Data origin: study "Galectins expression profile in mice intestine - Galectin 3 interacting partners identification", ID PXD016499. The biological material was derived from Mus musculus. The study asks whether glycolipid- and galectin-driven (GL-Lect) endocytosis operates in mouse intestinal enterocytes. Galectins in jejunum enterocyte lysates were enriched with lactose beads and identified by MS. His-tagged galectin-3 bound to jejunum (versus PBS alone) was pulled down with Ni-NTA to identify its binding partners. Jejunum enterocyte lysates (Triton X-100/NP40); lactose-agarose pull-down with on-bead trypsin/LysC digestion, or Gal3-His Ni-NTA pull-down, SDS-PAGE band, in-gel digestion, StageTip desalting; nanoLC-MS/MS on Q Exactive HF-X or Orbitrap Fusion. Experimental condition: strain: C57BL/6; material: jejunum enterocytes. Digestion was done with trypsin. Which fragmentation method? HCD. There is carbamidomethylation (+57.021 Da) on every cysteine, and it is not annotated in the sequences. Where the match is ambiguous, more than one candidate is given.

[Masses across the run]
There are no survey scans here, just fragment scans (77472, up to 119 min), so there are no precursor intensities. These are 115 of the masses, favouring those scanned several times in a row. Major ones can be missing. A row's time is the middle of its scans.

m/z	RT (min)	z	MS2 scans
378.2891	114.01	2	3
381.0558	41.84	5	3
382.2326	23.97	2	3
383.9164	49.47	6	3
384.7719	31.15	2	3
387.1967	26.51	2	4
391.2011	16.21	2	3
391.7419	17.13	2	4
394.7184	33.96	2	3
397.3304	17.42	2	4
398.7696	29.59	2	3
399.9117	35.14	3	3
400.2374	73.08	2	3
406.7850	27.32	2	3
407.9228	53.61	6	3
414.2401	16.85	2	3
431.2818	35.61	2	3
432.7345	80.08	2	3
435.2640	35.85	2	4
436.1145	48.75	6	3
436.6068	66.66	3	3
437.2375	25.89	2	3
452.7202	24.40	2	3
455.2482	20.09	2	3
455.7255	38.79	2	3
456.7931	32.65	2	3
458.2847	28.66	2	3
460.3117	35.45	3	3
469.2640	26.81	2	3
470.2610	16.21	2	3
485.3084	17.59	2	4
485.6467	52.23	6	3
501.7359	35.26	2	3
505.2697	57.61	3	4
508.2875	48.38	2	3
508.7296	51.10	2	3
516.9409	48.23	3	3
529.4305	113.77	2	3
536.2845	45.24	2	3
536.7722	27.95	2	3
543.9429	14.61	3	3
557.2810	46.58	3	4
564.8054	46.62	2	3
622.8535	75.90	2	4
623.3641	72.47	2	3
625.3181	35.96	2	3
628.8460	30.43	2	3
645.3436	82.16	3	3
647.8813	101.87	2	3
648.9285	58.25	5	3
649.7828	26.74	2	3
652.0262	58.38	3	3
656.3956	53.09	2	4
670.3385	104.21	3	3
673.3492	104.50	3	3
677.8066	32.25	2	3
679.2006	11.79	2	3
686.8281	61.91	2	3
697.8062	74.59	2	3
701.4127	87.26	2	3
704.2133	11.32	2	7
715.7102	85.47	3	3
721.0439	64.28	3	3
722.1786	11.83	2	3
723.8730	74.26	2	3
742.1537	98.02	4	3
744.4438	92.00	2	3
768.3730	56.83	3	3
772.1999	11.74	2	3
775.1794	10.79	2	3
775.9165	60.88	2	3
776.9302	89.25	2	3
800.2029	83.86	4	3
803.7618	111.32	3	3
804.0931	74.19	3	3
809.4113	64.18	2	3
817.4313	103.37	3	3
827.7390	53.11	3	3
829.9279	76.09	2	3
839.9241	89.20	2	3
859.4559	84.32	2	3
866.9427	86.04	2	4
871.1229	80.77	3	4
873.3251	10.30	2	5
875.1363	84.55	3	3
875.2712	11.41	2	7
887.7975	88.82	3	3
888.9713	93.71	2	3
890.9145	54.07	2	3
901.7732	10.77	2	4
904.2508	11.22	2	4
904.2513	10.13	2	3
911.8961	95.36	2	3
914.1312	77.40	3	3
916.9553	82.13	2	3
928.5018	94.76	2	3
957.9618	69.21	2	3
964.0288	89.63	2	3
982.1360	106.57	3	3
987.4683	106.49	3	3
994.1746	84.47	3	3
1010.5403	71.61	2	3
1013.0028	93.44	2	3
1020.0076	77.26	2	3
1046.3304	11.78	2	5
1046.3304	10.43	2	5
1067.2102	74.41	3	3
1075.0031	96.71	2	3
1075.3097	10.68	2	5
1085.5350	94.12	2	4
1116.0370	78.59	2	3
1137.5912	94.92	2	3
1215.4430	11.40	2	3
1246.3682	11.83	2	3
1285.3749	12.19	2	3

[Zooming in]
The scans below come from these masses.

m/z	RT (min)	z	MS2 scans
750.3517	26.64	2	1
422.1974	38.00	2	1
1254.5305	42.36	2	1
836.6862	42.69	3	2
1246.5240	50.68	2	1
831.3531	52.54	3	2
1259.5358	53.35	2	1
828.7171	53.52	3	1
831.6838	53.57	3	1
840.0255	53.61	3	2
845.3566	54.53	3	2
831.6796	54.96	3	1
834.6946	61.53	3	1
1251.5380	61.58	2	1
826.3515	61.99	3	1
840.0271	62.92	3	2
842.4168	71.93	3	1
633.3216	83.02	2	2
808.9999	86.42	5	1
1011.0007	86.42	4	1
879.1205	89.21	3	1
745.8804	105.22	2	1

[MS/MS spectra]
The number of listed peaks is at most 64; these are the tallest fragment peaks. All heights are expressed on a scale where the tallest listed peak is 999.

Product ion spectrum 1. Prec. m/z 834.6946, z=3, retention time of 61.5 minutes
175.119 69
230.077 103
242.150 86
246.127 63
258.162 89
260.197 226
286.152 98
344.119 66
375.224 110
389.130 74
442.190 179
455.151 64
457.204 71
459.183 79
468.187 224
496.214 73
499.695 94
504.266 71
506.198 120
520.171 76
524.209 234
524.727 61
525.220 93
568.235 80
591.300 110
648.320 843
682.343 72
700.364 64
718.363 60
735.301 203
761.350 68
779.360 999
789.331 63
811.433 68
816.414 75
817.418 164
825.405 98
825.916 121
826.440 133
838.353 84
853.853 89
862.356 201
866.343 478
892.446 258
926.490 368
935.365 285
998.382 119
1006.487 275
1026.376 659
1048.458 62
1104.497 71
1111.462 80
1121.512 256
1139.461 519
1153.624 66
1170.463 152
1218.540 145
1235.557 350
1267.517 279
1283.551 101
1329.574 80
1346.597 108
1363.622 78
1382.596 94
Shortlist: {"[Delta:H(2)C(2)]-DGTSHPNMCLQNDNLMGSEDLK": "likely"}
Ions assigned: {"int. ND": 230.077, "int. LQ": 242.150, "y2": 260.197, "int. NDN": 344.119, "y3": 375.224, "int. GSED": 389.130, "int. NDNL": 457.204, "a5": 496.214, "y4": 504.266, "b5-H2O": 506.198, "b5": 524.209, "y5": 591.300, "y6": 648.320, "b7": 735.301, "y7-H2O": 761.350, "y7": 779.360, "a8": 838.353, "b15-NH3++": 853.853, "b15++": 862.356, "b8": 866.343, "y8": 892.446, "a9": 998.382, "y9": 1006.487, "b9": 1026.376, "y10-NH3": 1104.497, "a10": 1111.462, "y10": 1121.512, "b10": 1139.461, "y11-NH3": 1218.540, "y11": 1235.557, "b11": 1267.517, "y12-NH3": 1346.597, "y12": 1363.622}

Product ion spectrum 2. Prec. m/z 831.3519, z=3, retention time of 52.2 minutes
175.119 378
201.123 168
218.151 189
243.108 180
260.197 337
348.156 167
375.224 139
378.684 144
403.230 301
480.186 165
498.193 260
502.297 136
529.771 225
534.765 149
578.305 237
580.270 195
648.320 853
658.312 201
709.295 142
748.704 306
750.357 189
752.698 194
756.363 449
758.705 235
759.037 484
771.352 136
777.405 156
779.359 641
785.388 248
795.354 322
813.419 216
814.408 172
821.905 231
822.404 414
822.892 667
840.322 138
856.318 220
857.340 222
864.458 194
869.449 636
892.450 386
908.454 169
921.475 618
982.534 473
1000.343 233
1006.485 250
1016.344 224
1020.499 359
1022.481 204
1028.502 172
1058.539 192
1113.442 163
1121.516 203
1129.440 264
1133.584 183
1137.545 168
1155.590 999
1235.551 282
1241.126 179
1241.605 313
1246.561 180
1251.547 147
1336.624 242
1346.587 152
Shortlist: {"DGTSHPNM[Oxidation]CLQNDNLMGSEDLK": "near certain"}
Ions assigned: {"y2": 260.197, "y3": 375.224, "b5-H2O": 480.186, "b5": 498.193, "y6": 648.320, "b7": 709.295, "y7": 779.359, "b8": 856.318, "b15++": 857.340, "y8": 892.450, "y9": 1006.485, "b9": 1016.344, "y10": 1121.516, "b10": 1129.440, "y11": 1235.551, "y12-NH3": 1346.587}

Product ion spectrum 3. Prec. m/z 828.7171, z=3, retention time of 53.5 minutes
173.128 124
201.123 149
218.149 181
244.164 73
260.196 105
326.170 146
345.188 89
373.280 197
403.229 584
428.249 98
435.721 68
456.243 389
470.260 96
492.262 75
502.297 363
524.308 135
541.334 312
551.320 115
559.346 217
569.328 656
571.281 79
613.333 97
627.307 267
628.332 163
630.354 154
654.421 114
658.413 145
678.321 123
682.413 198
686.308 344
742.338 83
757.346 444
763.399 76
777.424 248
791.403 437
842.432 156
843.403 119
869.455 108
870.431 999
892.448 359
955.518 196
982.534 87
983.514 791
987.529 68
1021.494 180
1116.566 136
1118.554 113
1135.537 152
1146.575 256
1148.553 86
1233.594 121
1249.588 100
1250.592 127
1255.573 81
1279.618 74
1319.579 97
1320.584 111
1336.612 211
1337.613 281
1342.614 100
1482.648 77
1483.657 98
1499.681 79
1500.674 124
Shortlist: {"HISPDQLPVEYGGTM[Oxidation]TDPDGNPK": "very likely"}
Ions assigned: {"y2": 244.164, "b8-H2O++": 435.721, "y6": 627.307, "b6": 678.321, "y7": 742.338, "b7": 791.403, "b8-H2O": 870.431, "b9": 987.529, "b10": 1116.566, "b11": 1279.618}
Probably co-isolated: TSRPENAIIYSNNEDFQVGQAK, charge 3, m/z 827.74; its peaks: y2 218.149, b3 345.188, y4 403.229, y5 502.297, b5 571.281, y6 630.354, y7 777.424, y8 892.448, b9 982.534, y9 1021.494, y10 1135.537, y12 1336.612, y13 1499.681

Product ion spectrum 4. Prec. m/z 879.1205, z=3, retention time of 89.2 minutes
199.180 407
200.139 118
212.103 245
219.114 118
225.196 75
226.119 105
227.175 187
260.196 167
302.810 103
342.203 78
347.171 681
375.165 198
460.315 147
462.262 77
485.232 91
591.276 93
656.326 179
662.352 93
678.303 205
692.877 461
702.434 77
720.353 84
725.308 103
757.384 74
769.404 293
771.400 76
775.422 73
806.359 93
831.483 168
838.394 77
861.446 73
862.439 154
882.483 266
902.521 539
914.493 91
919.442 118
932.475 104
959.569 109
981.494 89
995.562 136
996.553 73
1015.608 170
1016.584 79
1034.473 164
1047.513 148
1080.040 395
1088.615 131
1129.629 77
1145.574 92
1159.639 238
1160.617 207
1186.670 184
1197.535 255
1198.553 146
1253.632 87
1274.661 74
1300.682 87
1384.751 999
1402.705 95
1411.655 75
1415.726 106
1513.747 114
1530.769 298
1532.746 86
Shortlist: {"SHAVFNIIITQTLYDLQSGNSGEK": "near certain"}
Ions assigned: {"y6": 591.276, "b6": 656.326, "y7": 678.303, "b7": 769.404, "y8": 806.359, "b8": 882.483, "y9": 919.442, "y18-H2O++": 981.494, "b9": 995.562, "y10": 1034.473, "y11": 1197.535, "y23++": 1274.661, "y13": 1411.655}

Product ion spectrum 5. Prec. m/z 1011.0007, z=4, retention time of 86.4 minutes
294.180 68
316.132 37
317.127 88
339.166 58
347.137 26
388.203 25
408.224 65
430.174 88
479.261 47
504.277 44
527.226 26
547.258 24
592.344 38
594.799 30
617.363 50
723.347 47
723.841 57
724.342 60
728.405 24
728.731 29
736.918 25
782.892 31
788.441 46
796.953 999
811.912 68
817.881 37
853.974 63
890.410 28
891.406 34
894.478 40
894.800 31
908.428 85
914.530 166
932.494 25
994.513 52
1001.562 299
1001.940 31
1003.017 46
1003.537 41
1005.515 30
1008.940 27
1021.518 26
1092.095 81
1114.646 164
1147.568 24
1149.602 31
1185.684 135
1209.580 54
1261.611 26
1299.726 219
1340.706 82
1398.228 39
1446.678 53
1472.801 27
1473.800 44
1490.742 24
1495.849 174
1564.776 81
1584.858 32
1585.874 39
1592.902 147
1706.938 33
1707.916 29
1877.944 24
Shortlist: {"CVGVGESDGSIWNPDGIDPKELEDFKLQHGSILGFPK": "toss-up"}
Ions assigned: {"b3": 317.127, "y19+++": 728.405, "y19++": 1092.095, "y20++": 1149.602, "y24++": 1340.706, "y26++": 1490.742}

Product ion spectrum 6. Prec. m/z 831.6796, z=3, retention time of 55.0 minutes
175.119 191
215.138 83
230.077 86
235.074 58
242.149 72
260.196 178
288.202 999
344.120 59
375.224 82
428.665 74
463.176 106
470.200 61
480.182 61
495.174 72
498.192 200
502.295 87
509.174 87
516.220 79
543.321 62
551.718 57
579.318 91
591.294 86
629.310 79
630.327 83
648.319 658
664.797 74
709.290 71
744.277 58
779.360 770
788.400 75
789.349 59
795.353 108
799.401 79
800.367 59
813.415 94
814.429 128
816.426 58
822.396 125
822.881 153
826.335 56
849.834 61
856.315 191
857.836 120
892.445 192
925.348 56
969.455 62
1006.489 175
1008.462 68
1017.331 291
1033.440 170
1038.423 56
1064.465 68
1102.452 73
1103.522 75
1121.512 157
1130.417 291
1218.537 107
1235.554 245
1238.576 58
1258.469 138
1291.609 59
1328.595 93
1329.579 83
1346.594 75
Relative to scan 2, the neutral mass is about 0.98 Da heavier. The peaks in common include that scan's y2, y3, y6, y7, y8, y9, y10 and y11. Shifted by that mass, divided by the ion's charge: scan 2's b9 to 1017.331, b10 to 1130.417, b15++ to 857.836.
Shortlist: {"DGTSHPN[Deamidated]M[Oxidation]CLQNDNLMGSEDLK": "likely"}
Ions assigned: {"int. ND": 230.077, "int. LQ": 242.149, "y2": 260.196, "int. NDN": 344.120, "y3": 375.224, "a5": 470.200, "b5-H2O": 480.182, "b5": 498.192, "b9++": 509.174, "int. CLQN": 516.220, "y5": 591.294, "y6": 648.319, "b13++": 744.277, "y7": 779.360, "b15++": 857.836, "y8": 892.445, "y9": 1006.489, "b9": 1017.331, "y10-H2O": 1103.522, "y10": 1121.512, "b10": 1130.417, "y11-NH3": 1218.537, "y11": 1235.554, "b11": 1258.469, "y12-NH3": 1346.594}

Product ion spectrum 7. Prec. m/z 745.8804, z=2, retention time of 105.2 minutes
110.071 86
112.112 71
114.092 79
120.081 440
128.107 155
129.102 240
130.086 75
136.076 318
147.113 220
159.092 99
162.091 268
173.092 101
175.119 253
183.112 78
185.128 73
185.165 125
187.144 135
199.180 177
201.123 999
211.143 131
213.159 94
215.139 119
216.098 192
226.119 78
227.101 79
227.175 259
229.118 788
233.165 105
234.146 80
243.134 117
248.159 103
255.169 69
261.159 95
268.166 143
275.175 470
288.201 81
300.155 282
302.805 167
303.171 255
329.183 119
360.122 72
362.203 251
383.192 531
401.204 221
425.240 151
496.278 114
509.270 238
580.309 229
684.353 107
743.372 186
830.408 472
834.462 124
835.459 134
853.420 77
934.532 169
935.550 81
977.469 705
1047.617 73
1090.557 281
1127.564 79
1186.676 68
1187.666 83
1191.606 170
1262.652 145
Shortlist: {"DLATLFSYAFNTK": "near certain"}
Ions assigned: {"imm F": 120.081, "y1-H2O": 129.102, "y1-NH3": 130.086, "imm Y": 136.076, "y1": 147.113, "int. AT": 173.092, "int. LA": 185.128, "int. TL-CO": 187.144, "a2": 201.123, "int. TL": 215.139, "int. NT": 216.098, "b2": 229.118, "int. LF-CO": 233.165, "y2": 248.159, "int. LF": 261.159, "b3": 300.155, "y3": 362.203, "b4-H2O": 383.192, "b4": 401.204, "b5-H2O": 496.278, "y4": 509.270, "y5": 580.309, "y6": 743.372, "y7": 830.408, "y8": 977.469, "y9": 1090.557, "y10": 1191.606, "y11": 1262.652}

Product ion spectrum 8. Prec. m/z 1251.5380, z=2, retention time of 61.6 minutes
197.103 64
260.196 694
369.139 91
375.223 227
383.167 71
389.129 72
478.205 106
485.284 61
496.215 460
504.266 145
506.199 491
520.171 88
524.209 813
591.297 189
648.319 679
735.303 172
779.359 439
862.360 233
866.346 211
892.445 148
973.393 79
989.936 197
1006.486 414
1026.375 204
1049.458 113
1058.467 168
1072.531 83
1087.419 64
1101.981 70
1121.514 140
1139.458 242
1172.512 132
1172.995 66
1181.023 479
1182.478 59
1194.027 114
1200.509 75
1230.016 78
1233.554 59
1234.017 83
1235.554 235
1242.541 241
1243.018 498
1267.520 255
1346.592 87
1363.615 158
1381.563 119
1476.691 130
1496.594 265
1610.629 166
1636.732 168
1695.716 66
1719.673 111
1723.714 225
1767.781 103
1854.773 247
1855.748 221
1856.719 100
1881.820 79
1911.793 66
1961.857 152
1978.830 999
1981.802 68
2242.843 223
Relative to scan 2, the neutral mass is about 10.03 Da heavier. The peaks in common include that scan's y2, y3, y6, y7, y8, y9, y10 and y11. Moved by the same mass, divided by the ion's charge: that scan's b8 to 866.346, b9 to 1026.375, b10 to 1139.458, b15++ to 862.360.
Shortlist: {"[Delta:H(2)C(2)]-DGTSHPNMCLQNDNLMGSEDLK": "toss-up"}
Ions assigned: {"y2": 260.196, "b4-H2O": 369.139, "y3": 375.223, "int. GTSH": 383.167, "int. GSED": 389.129, "a5": 496.215, "y4": 504.266, "b5-H2O": 506.199, "b5": 524.209, "y5": 591.297, "y6": 648.319, "b7": 735.303, "y7": 779.359, "b15++": 862.360, "b8": 866.346, "y8": 892.445, "y17++": 989.936, "y9": 1006.486, "b9": 1026.375, "y18-H2O++": 1049.458, "y18++": 1058.467, "y19++": 1101.981, "y10": 1121.514, "b10": 1139.458, "y21-NH3++": 1172.512, "y21++": 1181.023, "y11": 1235.554, "p-H2O++": 1242.541, "p-NH3++": 1243.018, "b11": 1267.520, "y12-NH3": 1346.592, "y12": 1363.615, "b12": 1381.563, "y13": 1476.691, "b13": 1496.594, "b14": 1610.629, "y14": 1636.732, "a15": 1695.716, "b15": 1723.714, "y15": 1767.781, "y16": 1881.820}

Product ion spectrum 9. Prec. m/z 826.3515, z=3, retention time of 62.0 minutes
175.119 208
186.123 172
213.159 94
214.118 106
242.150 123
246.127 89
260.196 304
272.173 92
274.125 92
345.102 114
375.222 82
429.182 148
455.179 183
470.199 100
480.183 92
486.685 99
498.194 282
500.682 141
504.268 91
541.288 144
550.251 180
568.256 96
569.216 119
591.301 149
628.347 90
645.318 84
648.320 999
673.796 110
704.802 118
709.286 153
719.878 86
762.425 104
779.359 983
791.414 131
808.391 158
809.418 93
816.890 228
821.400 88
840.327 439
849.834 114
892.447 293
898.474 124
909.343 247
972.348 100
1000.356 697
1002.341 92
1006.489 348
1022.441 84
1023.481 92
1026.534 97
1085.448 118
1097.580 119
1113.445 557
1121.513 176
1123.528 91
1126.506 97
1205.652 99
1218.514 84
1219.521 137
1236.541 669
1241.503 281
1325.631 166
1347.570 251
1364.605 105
Against scan 2, the neutral mass is about 15.00 Da lighter. The peaks in common include that scan's b7, y2, y3, y6, y7, y8, y9 and y10. Shifted by that mass, divided by the ion's charge: that scan's b15++ to 849.834.
Shortlist: {"DGTSHPNMCLQN[Deamidated]DNLMGSEDLK": "near certain"}
Ions assigned: {"int. LQ": 242.150, "y2": 260.196, "int. N[Deamidated]DN": 345.102, "y3": 375.222, "a5": 470.199, "b5-H2O": 480.183, "b5": 498.194, "b9++": 500.682, "y4": 504.268, "y5": 591.301, "y6": 648.320, "y12-H2O++": 673.796, "b7": 709.286, "y7": 779.359, "b8": 840.327, "b15++": 849.834, "y8": 892.447, "b9": 1000.356, "y9": 1006.489, "a10": 1085.448, "b10": 1113.445, "y10": 1121.513, "y11-H2O": 1218.514, "y11-NH3": 1219.521, "y11": 1236.541, "b11": 1241.503, "y12-NH3": 1347.570, "y12": 1364.605}

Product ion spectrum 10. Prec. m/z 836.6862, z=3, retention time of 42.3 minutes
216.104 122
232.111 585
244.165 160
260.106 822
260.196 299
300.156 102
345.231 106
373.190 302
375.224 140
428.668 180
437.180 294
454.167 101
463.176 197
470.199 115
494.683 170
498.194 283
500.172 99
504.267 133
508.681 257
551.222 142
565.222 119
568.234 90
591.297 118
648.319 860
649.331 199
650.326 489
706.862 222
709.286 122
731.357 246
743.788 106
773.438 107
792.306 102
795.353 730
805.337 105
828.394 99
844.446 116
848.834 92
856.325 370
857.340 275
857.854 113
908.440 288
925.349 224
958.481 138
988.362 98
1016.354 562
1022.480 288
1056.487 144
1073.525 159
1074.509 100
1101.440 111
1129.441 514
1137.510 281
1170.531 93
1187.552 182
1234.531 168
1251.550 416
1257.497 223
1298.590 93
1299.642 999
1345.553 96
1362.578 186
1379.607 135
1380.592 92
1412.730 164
Compared with scan 2, this peptide measures about 16.00 Da heavier. The peaks in common include that scan's b5, b7, b8, b9, b10, y2, y3 and y6. Shifted by that mass: that scan's y7 to 795.353, y8 to 908.440, y9 to 1022.480, y10 to 1137.510, y11 to 1251.550.
Shortlist: {"DGTSHPNM[Oxidation]CLQNDNLM[Oxidation]GSEDLK": "near certain"}
Ions assigned: {"y2": 260.196, "y3": 375.224, "b8++": 428.668, "a5": 470.199, "b5": 498.194, "b9-NH3++": 500.172, "y4": 504.267, "b9++": 508.681, "b10++": 565.222, "y5": 591.297, "y6": 648.319, "b7": 709.286, "y7-CH4SO": 731.357, "b13++": 743.788, "y7": 795.353, "y8-CH4SO": 844.446, "b15-NH3++": 848.834, "b8": 856.325, "y8": 908.440, "y9-CH4SO": 958.481, "a9": 988.362, "b9": 1016.354, "y9": 1022.480, "a10": 1101.440, "b10": 1129.441, "y10": 1137.510, "y11-CH4SO": 1187.552, "y11-NH3": 1234.531, "y11": 1251.550, "b11": 1257.497, "y12-NH3": 1362.578, "y12": 1379.607}

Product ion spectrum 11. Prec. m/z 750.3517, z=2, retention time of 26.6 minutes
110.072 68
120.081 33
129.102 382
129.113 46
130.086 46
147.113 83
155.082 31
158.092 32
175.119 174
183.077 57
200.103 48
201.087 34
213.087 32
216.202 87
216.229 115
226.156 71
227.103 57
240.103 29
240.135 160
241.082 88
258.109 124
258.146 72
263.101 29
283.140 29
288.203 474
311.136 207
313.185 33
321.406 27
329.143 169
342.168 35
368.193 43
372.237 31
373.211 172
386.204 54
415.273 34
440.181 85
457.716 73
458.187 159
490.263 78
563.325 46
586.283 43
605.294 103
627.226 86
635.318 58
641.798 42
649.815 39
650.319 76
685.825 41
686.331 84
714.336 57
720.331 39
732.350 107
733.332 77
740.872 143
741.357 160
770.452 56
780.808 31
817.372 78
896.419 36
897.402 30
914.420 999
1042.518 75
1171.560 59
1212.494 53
Shortlist: {"EAQEKPPDDSDLR": "near certain"}
Ions assigned: {"imm R": 129.113, "y1-NH3": 158.092, "y1": 175.119, "b2-H2O": 183.077, "int. AQ": 200.103, "b2": 201.087, "int. PD": 213.087, "int. KP": 226.156, "int. EK-H2O": 240.135, "int. QE": 258.109, "int. EK": 258.146, "y2": 288.203, "b3-H2O": 311.136, "b3": 329.143, "b6++": 342.168, "y3-NH3": 386.204, "b4-H2O": 440.181, "y8++": 457.716, "b4": 458.187, "y4": 490.263, "b5": 586.283, "y5": 605.294, "int. PPDDSD": 627.226, "y11-NH3++": 641.798, "y11++": 650.319, "y12++": 685.825, "y7": 817.372, "y8-H2O": 896.419, "y8-NH3": 897.402, "y8": 914.420, "y9": 1042.518, "y10": 1171.560, "b11": 1212.494}

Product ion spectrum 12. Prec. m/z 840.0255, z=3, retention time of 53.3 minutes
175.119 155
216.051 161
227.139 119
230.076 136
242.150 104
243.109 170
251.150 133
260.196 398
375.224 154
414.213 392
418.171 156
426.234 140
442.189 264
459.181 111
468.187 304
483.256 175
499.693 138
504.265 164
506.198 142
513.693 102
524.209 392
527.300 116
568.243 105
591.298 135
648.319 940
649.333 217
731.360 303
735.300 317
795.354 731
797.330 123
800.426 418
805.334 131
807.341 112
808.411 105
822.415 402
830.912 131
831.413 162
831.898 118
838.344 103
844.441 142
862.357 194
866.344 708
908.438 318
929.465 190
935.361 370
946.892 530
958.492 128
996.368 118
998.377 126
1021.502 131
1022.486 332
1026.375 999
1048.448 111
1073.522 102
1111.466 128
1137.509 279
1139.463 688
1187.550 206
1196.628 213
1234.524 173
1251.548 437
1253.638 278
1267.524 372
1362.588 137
Against scan 10, the neutral mass is about 10.02 Da heavier. The peaks in common include scan 10's y4, y5, y6, y7, y8, y9, y10 and y11. Shifted by that mass, divided by the ion's charge: that scan's b8 to 866.344, b9 to 1026.375, b9++ to 513.693, b10 to 1139.463, b11 to 1267.524.
Shortlist: {"[Delta:H(2)C(2)]-DGTSHPNMCLQNDNLM[Oxidation]GSEDLK": "toss-up"}
Ions assigned: {"int. ND": 230.076, "int. LQ": 242.150, "int. QN": 243.109, "y2": 260.196, "y3": 375.224, "y4": 504.265, "b5-H2O": 506.198, "b9++": 513.693, "b5": 524.209, "y5": 591.298, "y6": 648.319, "y7-CH4SO": 731.360, "b7": 735.300, "y7": 795.354, "y8-CH4SO": 844.441, "b15++": 862.357, "b8": 866.344, "y8": 908.438, "a9": 998.377, "y9": 1022.486, "b9": 1026.375, "a10": 1111.466, "y10": 1137.509, "b10": 1139.463, "y11-CH4SO": 1187.550, "y11-NH3": 1234.524, "y11": 1251.548, "b11": 1267.524, "y12-NH3": 1362.588}

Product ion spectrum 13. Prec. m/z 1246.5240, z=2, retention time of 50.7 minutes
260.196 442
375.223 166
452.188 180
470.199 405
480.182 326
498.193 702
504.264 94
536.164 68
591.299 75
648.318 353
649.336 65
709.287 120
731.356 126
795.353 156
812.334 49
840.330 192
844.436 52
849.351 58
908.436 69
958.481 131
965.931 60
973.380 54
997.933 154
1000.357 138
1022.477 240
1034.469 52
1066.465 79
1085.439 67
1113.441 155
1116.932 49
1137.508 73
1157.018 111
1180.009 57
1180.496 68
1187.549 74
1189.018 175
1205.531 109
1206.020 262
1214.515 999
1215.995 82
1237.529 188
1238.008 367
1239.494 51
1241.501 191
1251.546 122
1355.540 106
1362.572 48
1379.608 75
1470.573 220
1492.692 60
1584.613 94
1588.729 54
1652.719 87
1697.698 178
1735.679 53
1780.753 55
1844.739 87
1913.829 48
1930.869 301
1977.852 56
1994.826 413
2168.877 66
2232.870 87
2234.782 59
Same neutral mass as scan 2, in a different charge state, but 2 min earlier. A modification may sit on another residue here, which would move the fragments between the two sites. Recurring here: that scan's b5, b7, y2, y3 and y6.
Shortlist: {"DGTSHPNMCLQNDNLM[Oxidation]GSEDLK": "near certain"}
Ions assigned: {"y2": 260.196, "y3": 375.223, "a5": 470.199, "b5-H2O": 480.182, "b5": 498.193, "y4": 504.264, "y5": 591.299, "y6": 648.318, "b7": 709.287, "y7-CH4SO": 731.356, "y7": 795.353, "a8": 812.334, "b8": 840.330, "y8-CH4SO": 844.436, "b15++": 849.351, "y8": 908.436, "y9-CH4SO": 958.481, "y17-CH4SO++": 965.931, "y17++": 997.933, "b9": 1000.357, "y9": 1022.477, "y18-CH4SO++": 1034.469, "y18++": 1066.465, "b10": 1113.441, "b20++": 1116.932, "y10": 1137.508, "y21-CH4SO++": 1157.018, "y21-H2O++": 1180.009, "y21-NH3++": 1180.496, "y11-CH4SO": 1187.549, "y21++": 1189.018, "p-H2O++": 1237.529, "p-NH3++": 1238.008, "b11": 1241.501, "y11": 1251.546, "b12": 1355.540, "y12-NH3": 1362.572, "y12": 1379.608, "b13": 1470.573, "y13": 1492.692, "b14": 1584.613, "y14-CH4SO": 1588.729, "y14": 1652.719, "b15": 1697.698, "b16": 1844.739, "y17-CH4SO": 1930.869, "b20": 2232.870}

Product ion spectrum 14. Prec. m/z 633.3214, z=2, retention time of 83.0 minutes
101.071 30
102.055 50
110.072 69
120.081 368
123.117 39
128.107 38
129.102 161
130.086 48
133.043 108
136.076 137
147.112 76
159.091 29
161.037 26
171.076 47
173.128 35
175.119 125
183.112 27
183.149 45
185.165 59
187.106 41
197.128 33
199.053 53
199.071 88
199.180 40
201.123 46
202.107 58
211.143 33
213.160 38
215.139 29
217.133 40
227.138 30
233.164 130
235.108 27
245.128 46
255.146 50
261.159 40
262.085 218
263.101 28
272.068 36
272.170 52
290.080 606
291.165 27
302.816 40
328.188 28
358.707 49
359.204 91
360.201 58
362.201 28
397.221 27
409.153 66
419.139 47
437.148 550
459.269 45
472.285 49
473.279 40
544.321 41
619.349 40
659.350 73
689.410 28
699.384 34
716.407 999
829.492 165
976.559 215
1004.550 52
Shortlist: {"CEFLPFLSPR": "near certain"}
Ions assigned: {"imm E": 102.055, "imm F": 120.081, "a1": 133.043, "int. LS-CO": 173.128, "y1": 175.119, "int. LS-H2O": 183.112, "int. LP-CO": 183.149, "int. LS": 201.123, "int. LP": 211.143, "int. PF-CO": 217.133, "int. FL-CO": 233.164, "int. PF": 245.128, "y2-NH3": 255.146, "int. FL": 261.159, "a2": 262.085, "b2-H2O": 272.068, "y2": 272.170, "b2": 290.080, "y6++": 358.707, "y3": 359.204, "a3": 409.153, "b3-H2O": 419.139, "b3": 437.148, "y4": 472.285, "y5": 619.349, "y6-NH3": 699.384, "y6": 716.407, "y7": 829.492, "y8": 976.559}

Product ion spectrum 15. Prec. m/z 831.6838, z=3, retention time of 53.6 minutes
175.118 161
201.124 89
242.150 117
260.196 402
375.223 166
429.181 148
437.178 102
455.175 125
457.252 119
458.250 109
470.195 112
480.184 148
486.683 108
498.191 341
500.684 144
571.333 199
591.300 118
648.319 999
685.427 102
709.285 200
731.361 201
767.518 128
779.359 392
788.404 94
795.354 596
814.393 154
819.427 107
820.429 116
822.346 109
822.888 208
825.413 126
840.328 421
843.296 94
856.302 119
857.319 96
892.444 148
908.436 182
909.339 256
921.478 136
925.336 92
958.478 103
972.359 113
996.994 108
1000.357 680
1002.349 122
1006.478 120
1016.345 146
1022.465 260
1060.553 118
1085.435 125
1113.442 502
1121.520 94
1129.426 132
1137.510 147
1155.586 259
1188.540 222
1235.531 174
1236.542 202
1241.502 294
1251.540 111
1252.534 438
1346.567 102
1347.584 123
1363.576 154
Against scan 2, this peptide measures about 1.00 Da heavier. Shared peaks include that scan's b5, b7, y2, y3 and y6.
Shortlist: {"DGTSHPNMCLQN[Deamidated]DNLM[Oxidation]GSEDLK": "very likely"}
Ions assigned: {"int. LQ": 242.150, "y2": 260.196, "y3": 375.223, "a5": 470.195, "b5-H2O": 480.184, "b5": 498.191, "b9++": 500.684, "y5": 591.300, "y6": 648.319, "b7": 709.285, "y7": 795.354, "b8": 840.328, "y8": 908.436, "y9-CH4SO": 958.478, "a9": 972.359, "b9": 1000.357, "b10": 1113.442, "y10": 1137.510, "y11-CH4SO": 1188.540, "b11": 1241.502, "y11": 1252.534, "y12-NH3": 1363.576}

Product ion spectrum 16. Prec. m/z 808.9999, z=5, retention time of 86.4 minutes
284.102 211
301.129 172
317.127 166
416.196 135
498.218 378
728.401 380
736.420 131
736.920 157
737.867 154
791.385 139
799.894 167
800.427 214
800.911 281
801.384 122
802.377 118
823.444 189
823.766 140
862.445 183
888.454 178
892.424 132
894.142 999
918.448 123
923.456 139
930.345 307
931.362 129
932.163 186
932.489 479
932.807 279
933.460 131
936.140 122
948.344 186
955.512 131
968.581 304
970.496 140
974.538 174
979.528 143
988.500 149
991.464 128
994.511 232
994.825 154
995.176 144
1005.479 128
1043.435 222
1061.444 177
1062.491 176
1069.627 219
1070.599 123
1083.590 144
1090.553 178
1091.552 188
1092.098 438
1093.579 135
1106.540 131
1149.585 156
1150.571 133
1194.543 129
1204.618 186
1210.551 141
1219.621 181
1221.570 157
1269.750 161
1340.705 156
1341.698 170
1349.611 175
Shortlist: {"CVGVGESDGSIWNPDGIDPKELEDFKLQHGSILGFPK": "very likely"}
Ions assigned: {"b3": 317.127, "b4": 416.196, "int. PDGID": 498.218, "y19+++": 728.401, "y13++": 736.420, "y13++ 13C": 736.920, "y22+++": 823.444, "y24+++": 894.142, "b10-H2O": 930.345, "y25+++": 932.163, "y25+++ 13C": 932.489, "y17++": 979.528, "b11-H2O": 1043.435, "b11": 1061.444, "y10": 1083.590, "y19++": 1092.098, "y24++": 1340.705}

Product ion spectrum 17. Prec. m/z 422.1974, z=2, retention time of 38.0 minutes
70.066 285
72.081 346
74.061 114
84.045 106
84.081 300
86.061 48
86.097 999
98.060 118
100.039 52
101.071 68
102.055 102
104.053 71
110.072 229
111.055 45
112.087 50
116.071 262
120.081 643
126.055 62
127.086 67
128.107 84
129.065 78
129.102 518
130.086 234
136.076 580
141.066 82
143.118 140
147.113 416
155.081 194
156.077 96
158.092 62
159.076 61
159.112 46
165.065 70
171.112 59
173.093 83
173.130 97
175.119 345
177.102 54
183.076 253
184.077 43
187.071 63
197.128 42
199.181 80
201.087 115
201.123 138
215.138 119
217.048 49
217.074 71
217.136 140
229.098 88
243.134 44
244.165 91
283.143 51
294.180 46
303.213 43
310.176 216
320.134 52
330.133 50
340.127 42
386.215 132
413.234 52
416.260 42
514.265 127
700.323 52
Shortlist: {"[Acetyl]-TGEGFYK": "very likely"}
Ions assigned: {"imm T": 74.061, "imm E-H2O": 84.045, "imm K-NH3": 84.081, "imm E": 102.055, "a1": 116.071, "imm F": 120.081, "y1-H2O": 129.102, "y1-NH3": 130.086, "imm Y": 136.076, "y1": 147.113, "a2": 173.093, "b2-H2O": 183.076, "b2": 201.087, "y2": 310.176, "b3": 330.133, "y4": 514.265, "y6": 700.323}

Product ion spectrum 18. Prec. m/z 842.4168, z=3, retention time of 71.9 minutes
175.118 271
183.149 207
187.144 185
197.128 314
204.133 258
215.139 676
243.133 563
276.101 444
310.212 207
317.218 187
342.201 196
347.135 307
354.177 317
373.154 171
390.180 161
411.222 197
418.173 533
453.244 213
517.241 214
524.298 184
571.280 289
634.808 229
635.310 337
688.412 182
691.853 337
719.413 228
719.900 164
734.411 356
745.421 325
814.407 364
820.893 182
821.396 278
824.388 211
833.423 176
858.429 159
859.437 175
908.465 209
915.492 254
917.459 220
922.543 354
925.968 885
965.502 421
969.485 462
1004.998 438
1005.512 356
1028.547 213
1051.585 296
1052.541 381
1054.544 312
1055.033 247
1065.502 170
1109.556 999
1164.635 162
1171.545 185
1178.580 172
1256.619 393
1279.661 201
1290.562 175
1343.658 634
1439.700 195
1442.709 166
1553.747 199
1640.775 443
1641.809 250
Shortlist: {"AGM[Oxidation]AAVASPISNCDLESFAQTLKK": "very likely"}
Ions assigned: {"b3": 276.101, "b4": 347.135, "b5-CH4SO": 354.177, "a5": 390.180, "b5": 418.173, "b6-CH4SO": 453.244, "b6": 517.241, "y14++": 820.893, "y14++ 13C": 821.396, "y16-NH3++": 917.459, "y8": 922.543, "y16++": 925.968, "y17++": 969.485, "y18++": 1004.998, "y9": 1051.585, "y19++": 1054.544, "y10": 1164.635, "y11": 1279.661, "y12": 1439.700, "y13": 1553.747, "y14": 1640.775}

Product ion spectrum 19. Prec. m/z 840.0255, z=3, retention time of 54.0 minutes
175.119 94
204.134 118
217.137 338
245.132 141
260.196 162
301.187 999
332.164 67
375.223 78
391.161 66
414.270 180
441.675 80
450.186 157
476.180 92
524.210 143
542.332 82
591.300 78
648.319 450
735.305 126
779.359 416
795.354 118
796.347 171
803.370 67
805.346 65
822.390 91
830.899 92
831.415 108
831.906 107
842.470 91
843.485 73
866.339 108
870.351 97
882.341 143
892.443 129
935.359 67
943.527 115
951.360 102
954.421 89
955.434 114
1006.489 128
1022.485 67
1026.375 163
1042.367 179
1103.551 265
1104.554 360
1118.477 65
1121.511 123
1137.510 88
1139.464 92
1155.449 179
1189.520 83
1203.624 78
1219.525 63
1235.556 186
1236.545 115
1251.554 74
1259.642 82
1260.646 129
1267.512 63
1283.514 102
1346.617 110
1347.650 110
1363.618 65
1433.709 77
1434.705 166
Compared with scan 10, this peptide measures about 10.02 Da heavier. Shared peaks include scan 10's y2, y3, y5 and y6.
Shortlist: {"[Delta:H(2)C(2)]-DGTSHPNM[Oxidation]CLQNDNLMGSEDLK": "likely"}
Ions assigned: {"y2": 260.196, "y3": 375.223, "b8++": 441.675, "b5": 524.210, "y5": 591.300, "y6": 648.319, "b7": 735.305, "y7": 779.359, "b15++": 870.351, "b8": 882.341, "y8": 892.443, "y9": 1006.489, "b9": 1042.367, "y10": 1121.511, "b10": 1155.449, "y11": 1235.556, "b11": 1283.514, "y12": 1363.618}

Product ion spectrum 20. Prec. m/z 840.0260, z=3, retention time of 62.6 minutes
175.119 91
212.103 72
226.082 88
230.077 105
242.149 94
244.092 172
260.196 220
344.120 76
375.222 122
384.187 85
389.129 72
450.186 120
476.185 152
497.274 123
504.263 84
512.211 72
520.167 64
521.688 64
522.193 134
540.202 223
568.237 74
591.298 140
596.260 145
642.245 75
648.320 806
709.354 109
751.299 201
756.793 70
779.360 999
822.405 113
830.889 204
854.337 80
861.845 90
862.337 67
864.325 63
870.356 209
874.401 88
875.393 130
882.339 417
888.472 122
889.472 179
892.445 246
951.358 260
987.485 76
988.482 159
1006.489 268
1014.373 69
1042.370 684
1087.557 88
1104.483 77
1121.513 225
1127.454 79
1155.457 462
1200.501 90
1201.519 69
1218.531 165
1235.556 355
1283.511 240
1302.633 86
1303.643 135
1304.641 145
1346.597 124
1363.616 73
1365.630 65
Against scan 10, this peptide measures about 10.02 Da heavier. Recurring here: that scan's y2, y3, y4, y5 and y6.
Shortlist: {"[Acetyl]-DGTSHPNMCLQNDNLMGSEDLK": "likely"}
Ions assigned: {"int. PN": 212.103, "int. ND": 230.077, "int. LQ": 242.149, "y2": 260.196, "int. NDN": 344.120, "y3": 375.222, "int. GSED": 389.129, "y4": 504.263, "a5": 512.211, "b9++": 521.688, "b5-H2O": 522.193, "b5": 540.202, "y5": 591.298, "y6": 648.320, "b7": 751.299, "b13++": 756.793, "y7": 779.360, "b15-NH3++": 861.845, "b8-H2O": 864.325, "b15++": 870.356, "b8": 882.339, "y8": 892.445, "y9-H2O": 988.482, "y9": 1006.489, "a9": 1014.373, "b9": 1042.370, "y10-NH3": 1104.483, "y10": 1121.513, "a10": 1127.454, "b10": 1155.457, "y11-NH3": 1218.531, "y11": 1235.556, "b11": 1283.511, "y12-NH3": 1346.597, "y12": 1363.616}

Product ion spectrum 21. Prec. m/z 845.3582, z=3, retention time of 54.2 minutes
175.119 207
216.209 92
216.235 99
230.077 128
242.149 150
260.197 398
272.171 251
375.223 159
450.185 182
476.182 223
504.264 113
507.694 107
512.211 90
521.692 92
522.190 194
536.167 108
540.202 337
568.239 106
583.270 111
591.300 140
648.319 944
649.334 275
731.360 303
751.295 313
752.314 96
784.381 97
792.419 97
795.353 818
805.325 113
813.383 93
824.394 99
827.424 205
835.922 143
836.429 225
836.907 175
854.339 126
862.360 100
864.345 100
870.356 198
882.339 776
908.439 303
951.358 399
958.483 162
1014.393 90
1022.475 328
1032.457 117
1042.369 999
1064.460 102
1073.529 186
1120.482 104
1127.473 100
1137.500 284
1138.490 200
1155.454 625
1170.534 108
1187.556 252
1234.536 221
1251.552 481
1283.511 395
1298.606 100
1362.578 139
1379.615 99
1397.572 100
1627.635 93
Relative to scan 10, the neutral mass is about 26.02 Da heavier. The peaks in common include scan 10's y5, y6, y7, y8, y9, y10, y11 and y12. Moved by the same mass, divided by the ion's charge: scan 10's b8 to 882.339, b9 to 1042.369, b9++ to 521.692, b10 to 1155.454, b11 to 1283.511.
Shortlist: {"[Acetyl]-DGTSHPNMCLQNDNLM[Oxidation]GSEDLK": "toss-up"}
Ions assigned: {"int. ND": 230.077, "int. LQ": 242.149, "y2": 260.197, "y3": 375.223, "y4": 504.264, "a5": 512.211, "b9++": 521.692, "b5-H2O": 522.190, "b5": 540.202, "y5": 591.300, "y6": 648.319, "y7-CH4SO": 731.360, "b7": 751.295, "y7": 795.353, "a8": 854.339, "b15++": 870.356, "b8": 882.339, "y8": 908.439, "y9-CH4SO": 958.483, "y9": 1022.475, "b9": 1042.369, "y10-NH3": 1120.482, "y10": 1137.500, "b10": 1155.454, "y11-CH4SO": 1187.556, "y11-NH3": 1234.536, "y11": 1251.552, "b11": 1283.511, "y12-NH3": 1362.578, "y12": 1379.615, "b12": 1397.572}

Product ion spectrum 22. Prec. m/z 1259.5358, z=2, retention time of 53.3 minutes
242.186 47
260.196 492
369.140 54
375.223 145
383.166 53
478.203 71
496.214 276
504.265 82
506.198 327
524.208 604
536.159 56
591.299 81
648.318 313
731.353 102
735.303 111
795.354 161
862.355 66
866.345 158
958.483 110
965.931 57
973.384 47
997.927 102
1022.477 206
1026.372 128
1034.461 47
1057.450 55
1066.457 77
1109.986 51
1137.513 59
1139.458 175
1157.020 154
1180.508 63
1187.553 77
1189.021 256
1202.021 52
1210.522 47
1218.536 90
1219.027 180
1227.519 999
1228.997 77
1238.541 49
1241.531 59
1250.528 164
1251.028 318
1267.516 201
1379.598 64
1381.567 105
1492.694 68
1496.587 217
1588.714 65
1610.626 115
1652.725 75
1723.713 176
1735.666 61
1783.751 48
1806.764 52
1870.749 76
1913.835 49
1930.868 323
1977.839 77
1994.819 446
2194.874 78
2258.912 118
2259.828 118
Shortlist: {"[Delta:H(2)C(2)]-DGTSHPNMCLQNDNLM[Oxidation]GSEDLK": "long shot"}
Ions assigned: {"y2-H2O": 242.186, "y2": 260.196, "b4-H2O": 369.140, "y3": 375.223, "int. GTSH": 383.166, "a5": 496.214, "y4": 504.265, "b5-H2O": 506.198, "b5": 524.208, "y5": 591.299, "y6": 648.318, "y7-CH4SO": 731.353, "b7": 735.303, "y7": 795.354, "b15++": 862.355, "b8": 866.345, "y9-CH4SO": 958.483, "y17-CH4SO++": 965.931, "y17++": 997.927, "y9": 1022.477, "b9": 1026.372, "y18-CH4SO++": 1034.461, "y18-H2O++": 1057.450, "y18++": 1066.457, "y19++": 1109.986, "y10": 1137.513, "b10": 1139.458, "y21-CH4SO++": 1157.020, "y21-NH3++": 1180.508, "y11-CH4SO": 1187.553, "y21++": 1189.021, "p-H2O++": 1250.528, "p-NH3++": 1251.028, "b11": 1267.516, "y12": 1379.598, "b12": 1381.567, "y13": 1492.694, "b13": 1496.587, "y14-CH4SO": 1588.714, "b14": 1610.626, "y14": 1652.725, "b15": 1723.713, "y15": 1783.751, "b16": 1870.749, "y17-CH4SO": 1930.868, "y17-NH3": 1977.839, "b20-CH4SO": 2194.874}

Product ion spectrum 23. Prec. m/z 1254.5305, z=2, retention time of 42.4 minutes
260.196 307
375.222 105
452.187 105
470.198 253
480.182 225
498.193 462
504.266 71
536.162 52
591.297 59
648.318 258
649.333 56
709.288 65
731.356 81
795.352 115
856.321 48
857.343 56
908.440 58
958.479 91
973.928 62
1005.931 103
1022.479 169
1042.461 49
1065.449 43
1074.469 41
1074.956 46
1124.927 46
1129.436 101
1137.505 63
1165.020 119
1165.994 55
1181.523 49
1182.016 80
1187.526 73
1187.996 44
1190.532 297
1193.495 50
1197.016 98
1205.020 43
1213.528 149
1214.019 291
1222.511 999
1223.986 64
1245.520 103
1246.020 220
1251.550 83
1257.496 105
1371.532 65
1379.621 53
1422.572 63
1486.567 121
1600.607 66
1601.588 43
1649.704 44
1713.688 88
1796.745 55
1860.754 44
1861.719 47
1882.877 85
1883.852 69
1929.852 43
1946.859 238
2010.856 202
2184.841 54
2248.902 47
Same neutral mass as scan 10, at another charge and at about the same time. Recurring here: scan 10's y4, y5, y6, y7, y8, y9, y10 and y11.
Shortlist: {"DGTSHPNM[Oxidation]CLQNDNLM[Oxidation]GSEDLK": "near certain"}
Ions assigned: {"y2": 260.196, "y3": 375.222, "a5": 470.198, "b5-H2O": 480.182, "b5": 498.193, "y4": 504.266, "y5": 591.297, "y6": 648.318, "b7": 709.288, "y7-CH4SO": 731.356, "y7": 795.352, "b8": 856.321, "b15++": 857.343, "y8": 908.440, "y9-CH4SO": 958.479, "y17-CH4SO++": 973.928, "y17++": 1005.931, "y9": 1022.479, "y18-CH4SO++": 1042.461, "y18-H2O++": 1065.449, "y18++": 1074.469, "b20++": 1124.927, "b10": 1129.436, "y10": 1137.505, "y21-H2O++": 1187.996, "b11-CH4SO": 1193.495, "y21++": 1197.016, "p-H2O++": 1245.520, "p-NH3++": 1246.020, "y11": 1251.550, "b11": 1257.496, "b12": 1371.532, "b13-CH4SO": 1422.572, "b13": 1486.567, "b14": 1600.607, "b15": 1713.688, "y17-CH4SO": 1946.859, "y17": 2010.856, "b20-CH4SO": 2184.841}

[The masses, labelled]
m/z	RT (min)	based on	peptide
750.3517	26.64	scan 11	EAQEKPPDDSDLR
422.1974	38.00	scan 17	[Acetyl]-TGEGFYK
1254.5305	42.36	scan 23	DGTSHPNM[Oxidation]CLQNDNLM[Oxidation]GSEDLK
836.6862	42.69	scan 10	DGTSHPNM[Oxidation]CLQNDNLM[Oxidation]GSEDLK
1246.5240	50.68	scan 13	DGTSHPNMCLQNDNLM[Oxidation]GSEDLK
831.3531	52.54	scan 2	DGTSHPNM[Oxidation]CLQNDNLMGSEDLK
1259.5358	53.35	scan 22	[Delta:H(2)C(2)]-DGTSHPNMCLQNDNLM[Oxidation]GSEDLK (only a guess)
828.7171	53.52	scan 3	HISPDQLPVEYGGTM[Oxidation]TDPDGNPK
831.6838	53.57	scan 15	DGTSHPNMCLQN[Deamidated]DNLM[Oxidation]GSEDLK
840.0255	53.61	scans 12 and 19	[Delta:H(2)C(2)]-DGTSHPNM[Oxidation]CLQNDNLMGSEDLK (uncertain)
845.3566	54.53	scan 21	[Acetyl]-DGTSHPNMCLQNDNLM[Oxidation]GSEDLK (uncertain)
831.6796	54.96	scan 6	DGTSHPN[Deamidated]M[Oxidation]CLQNDNLMGSEDLK (uncertain)
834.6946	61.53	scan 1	[Delta:H(2)C(2)]-DGTSHPNMCLQNDNLMGSEDLK (uncertain)
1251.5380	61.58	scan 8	[Delta:H(2)C(2)]-DGTSHPNMCLQNDNLMGSEDLK (uncertain)
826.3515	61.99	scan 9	DGTSHPNMCLQN[Deamidated]DNLMGSEDLK
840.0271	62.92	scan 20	[Acetyl]-DGTSHPNMCLQNDNLMGSEDLK (uncertain)
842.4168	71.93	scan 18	AGM[Oxidation]AAVASPISNCDLESFAQTLKK
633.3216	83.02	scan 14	CEFLPFLSPR
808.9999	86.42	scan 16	CVGVGESDGSIWNPDGIDPKELEDFKLQHGSILGFPK
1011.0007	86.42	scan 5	CVGVGESDGSIWNPDGIDPKELEDFKLQHGSILGFPK (uncertain)
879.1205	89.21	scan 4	SHAVFNIIITQTLYDLQSGNSGEK
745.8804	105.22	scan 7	DLATLFSYAFNTK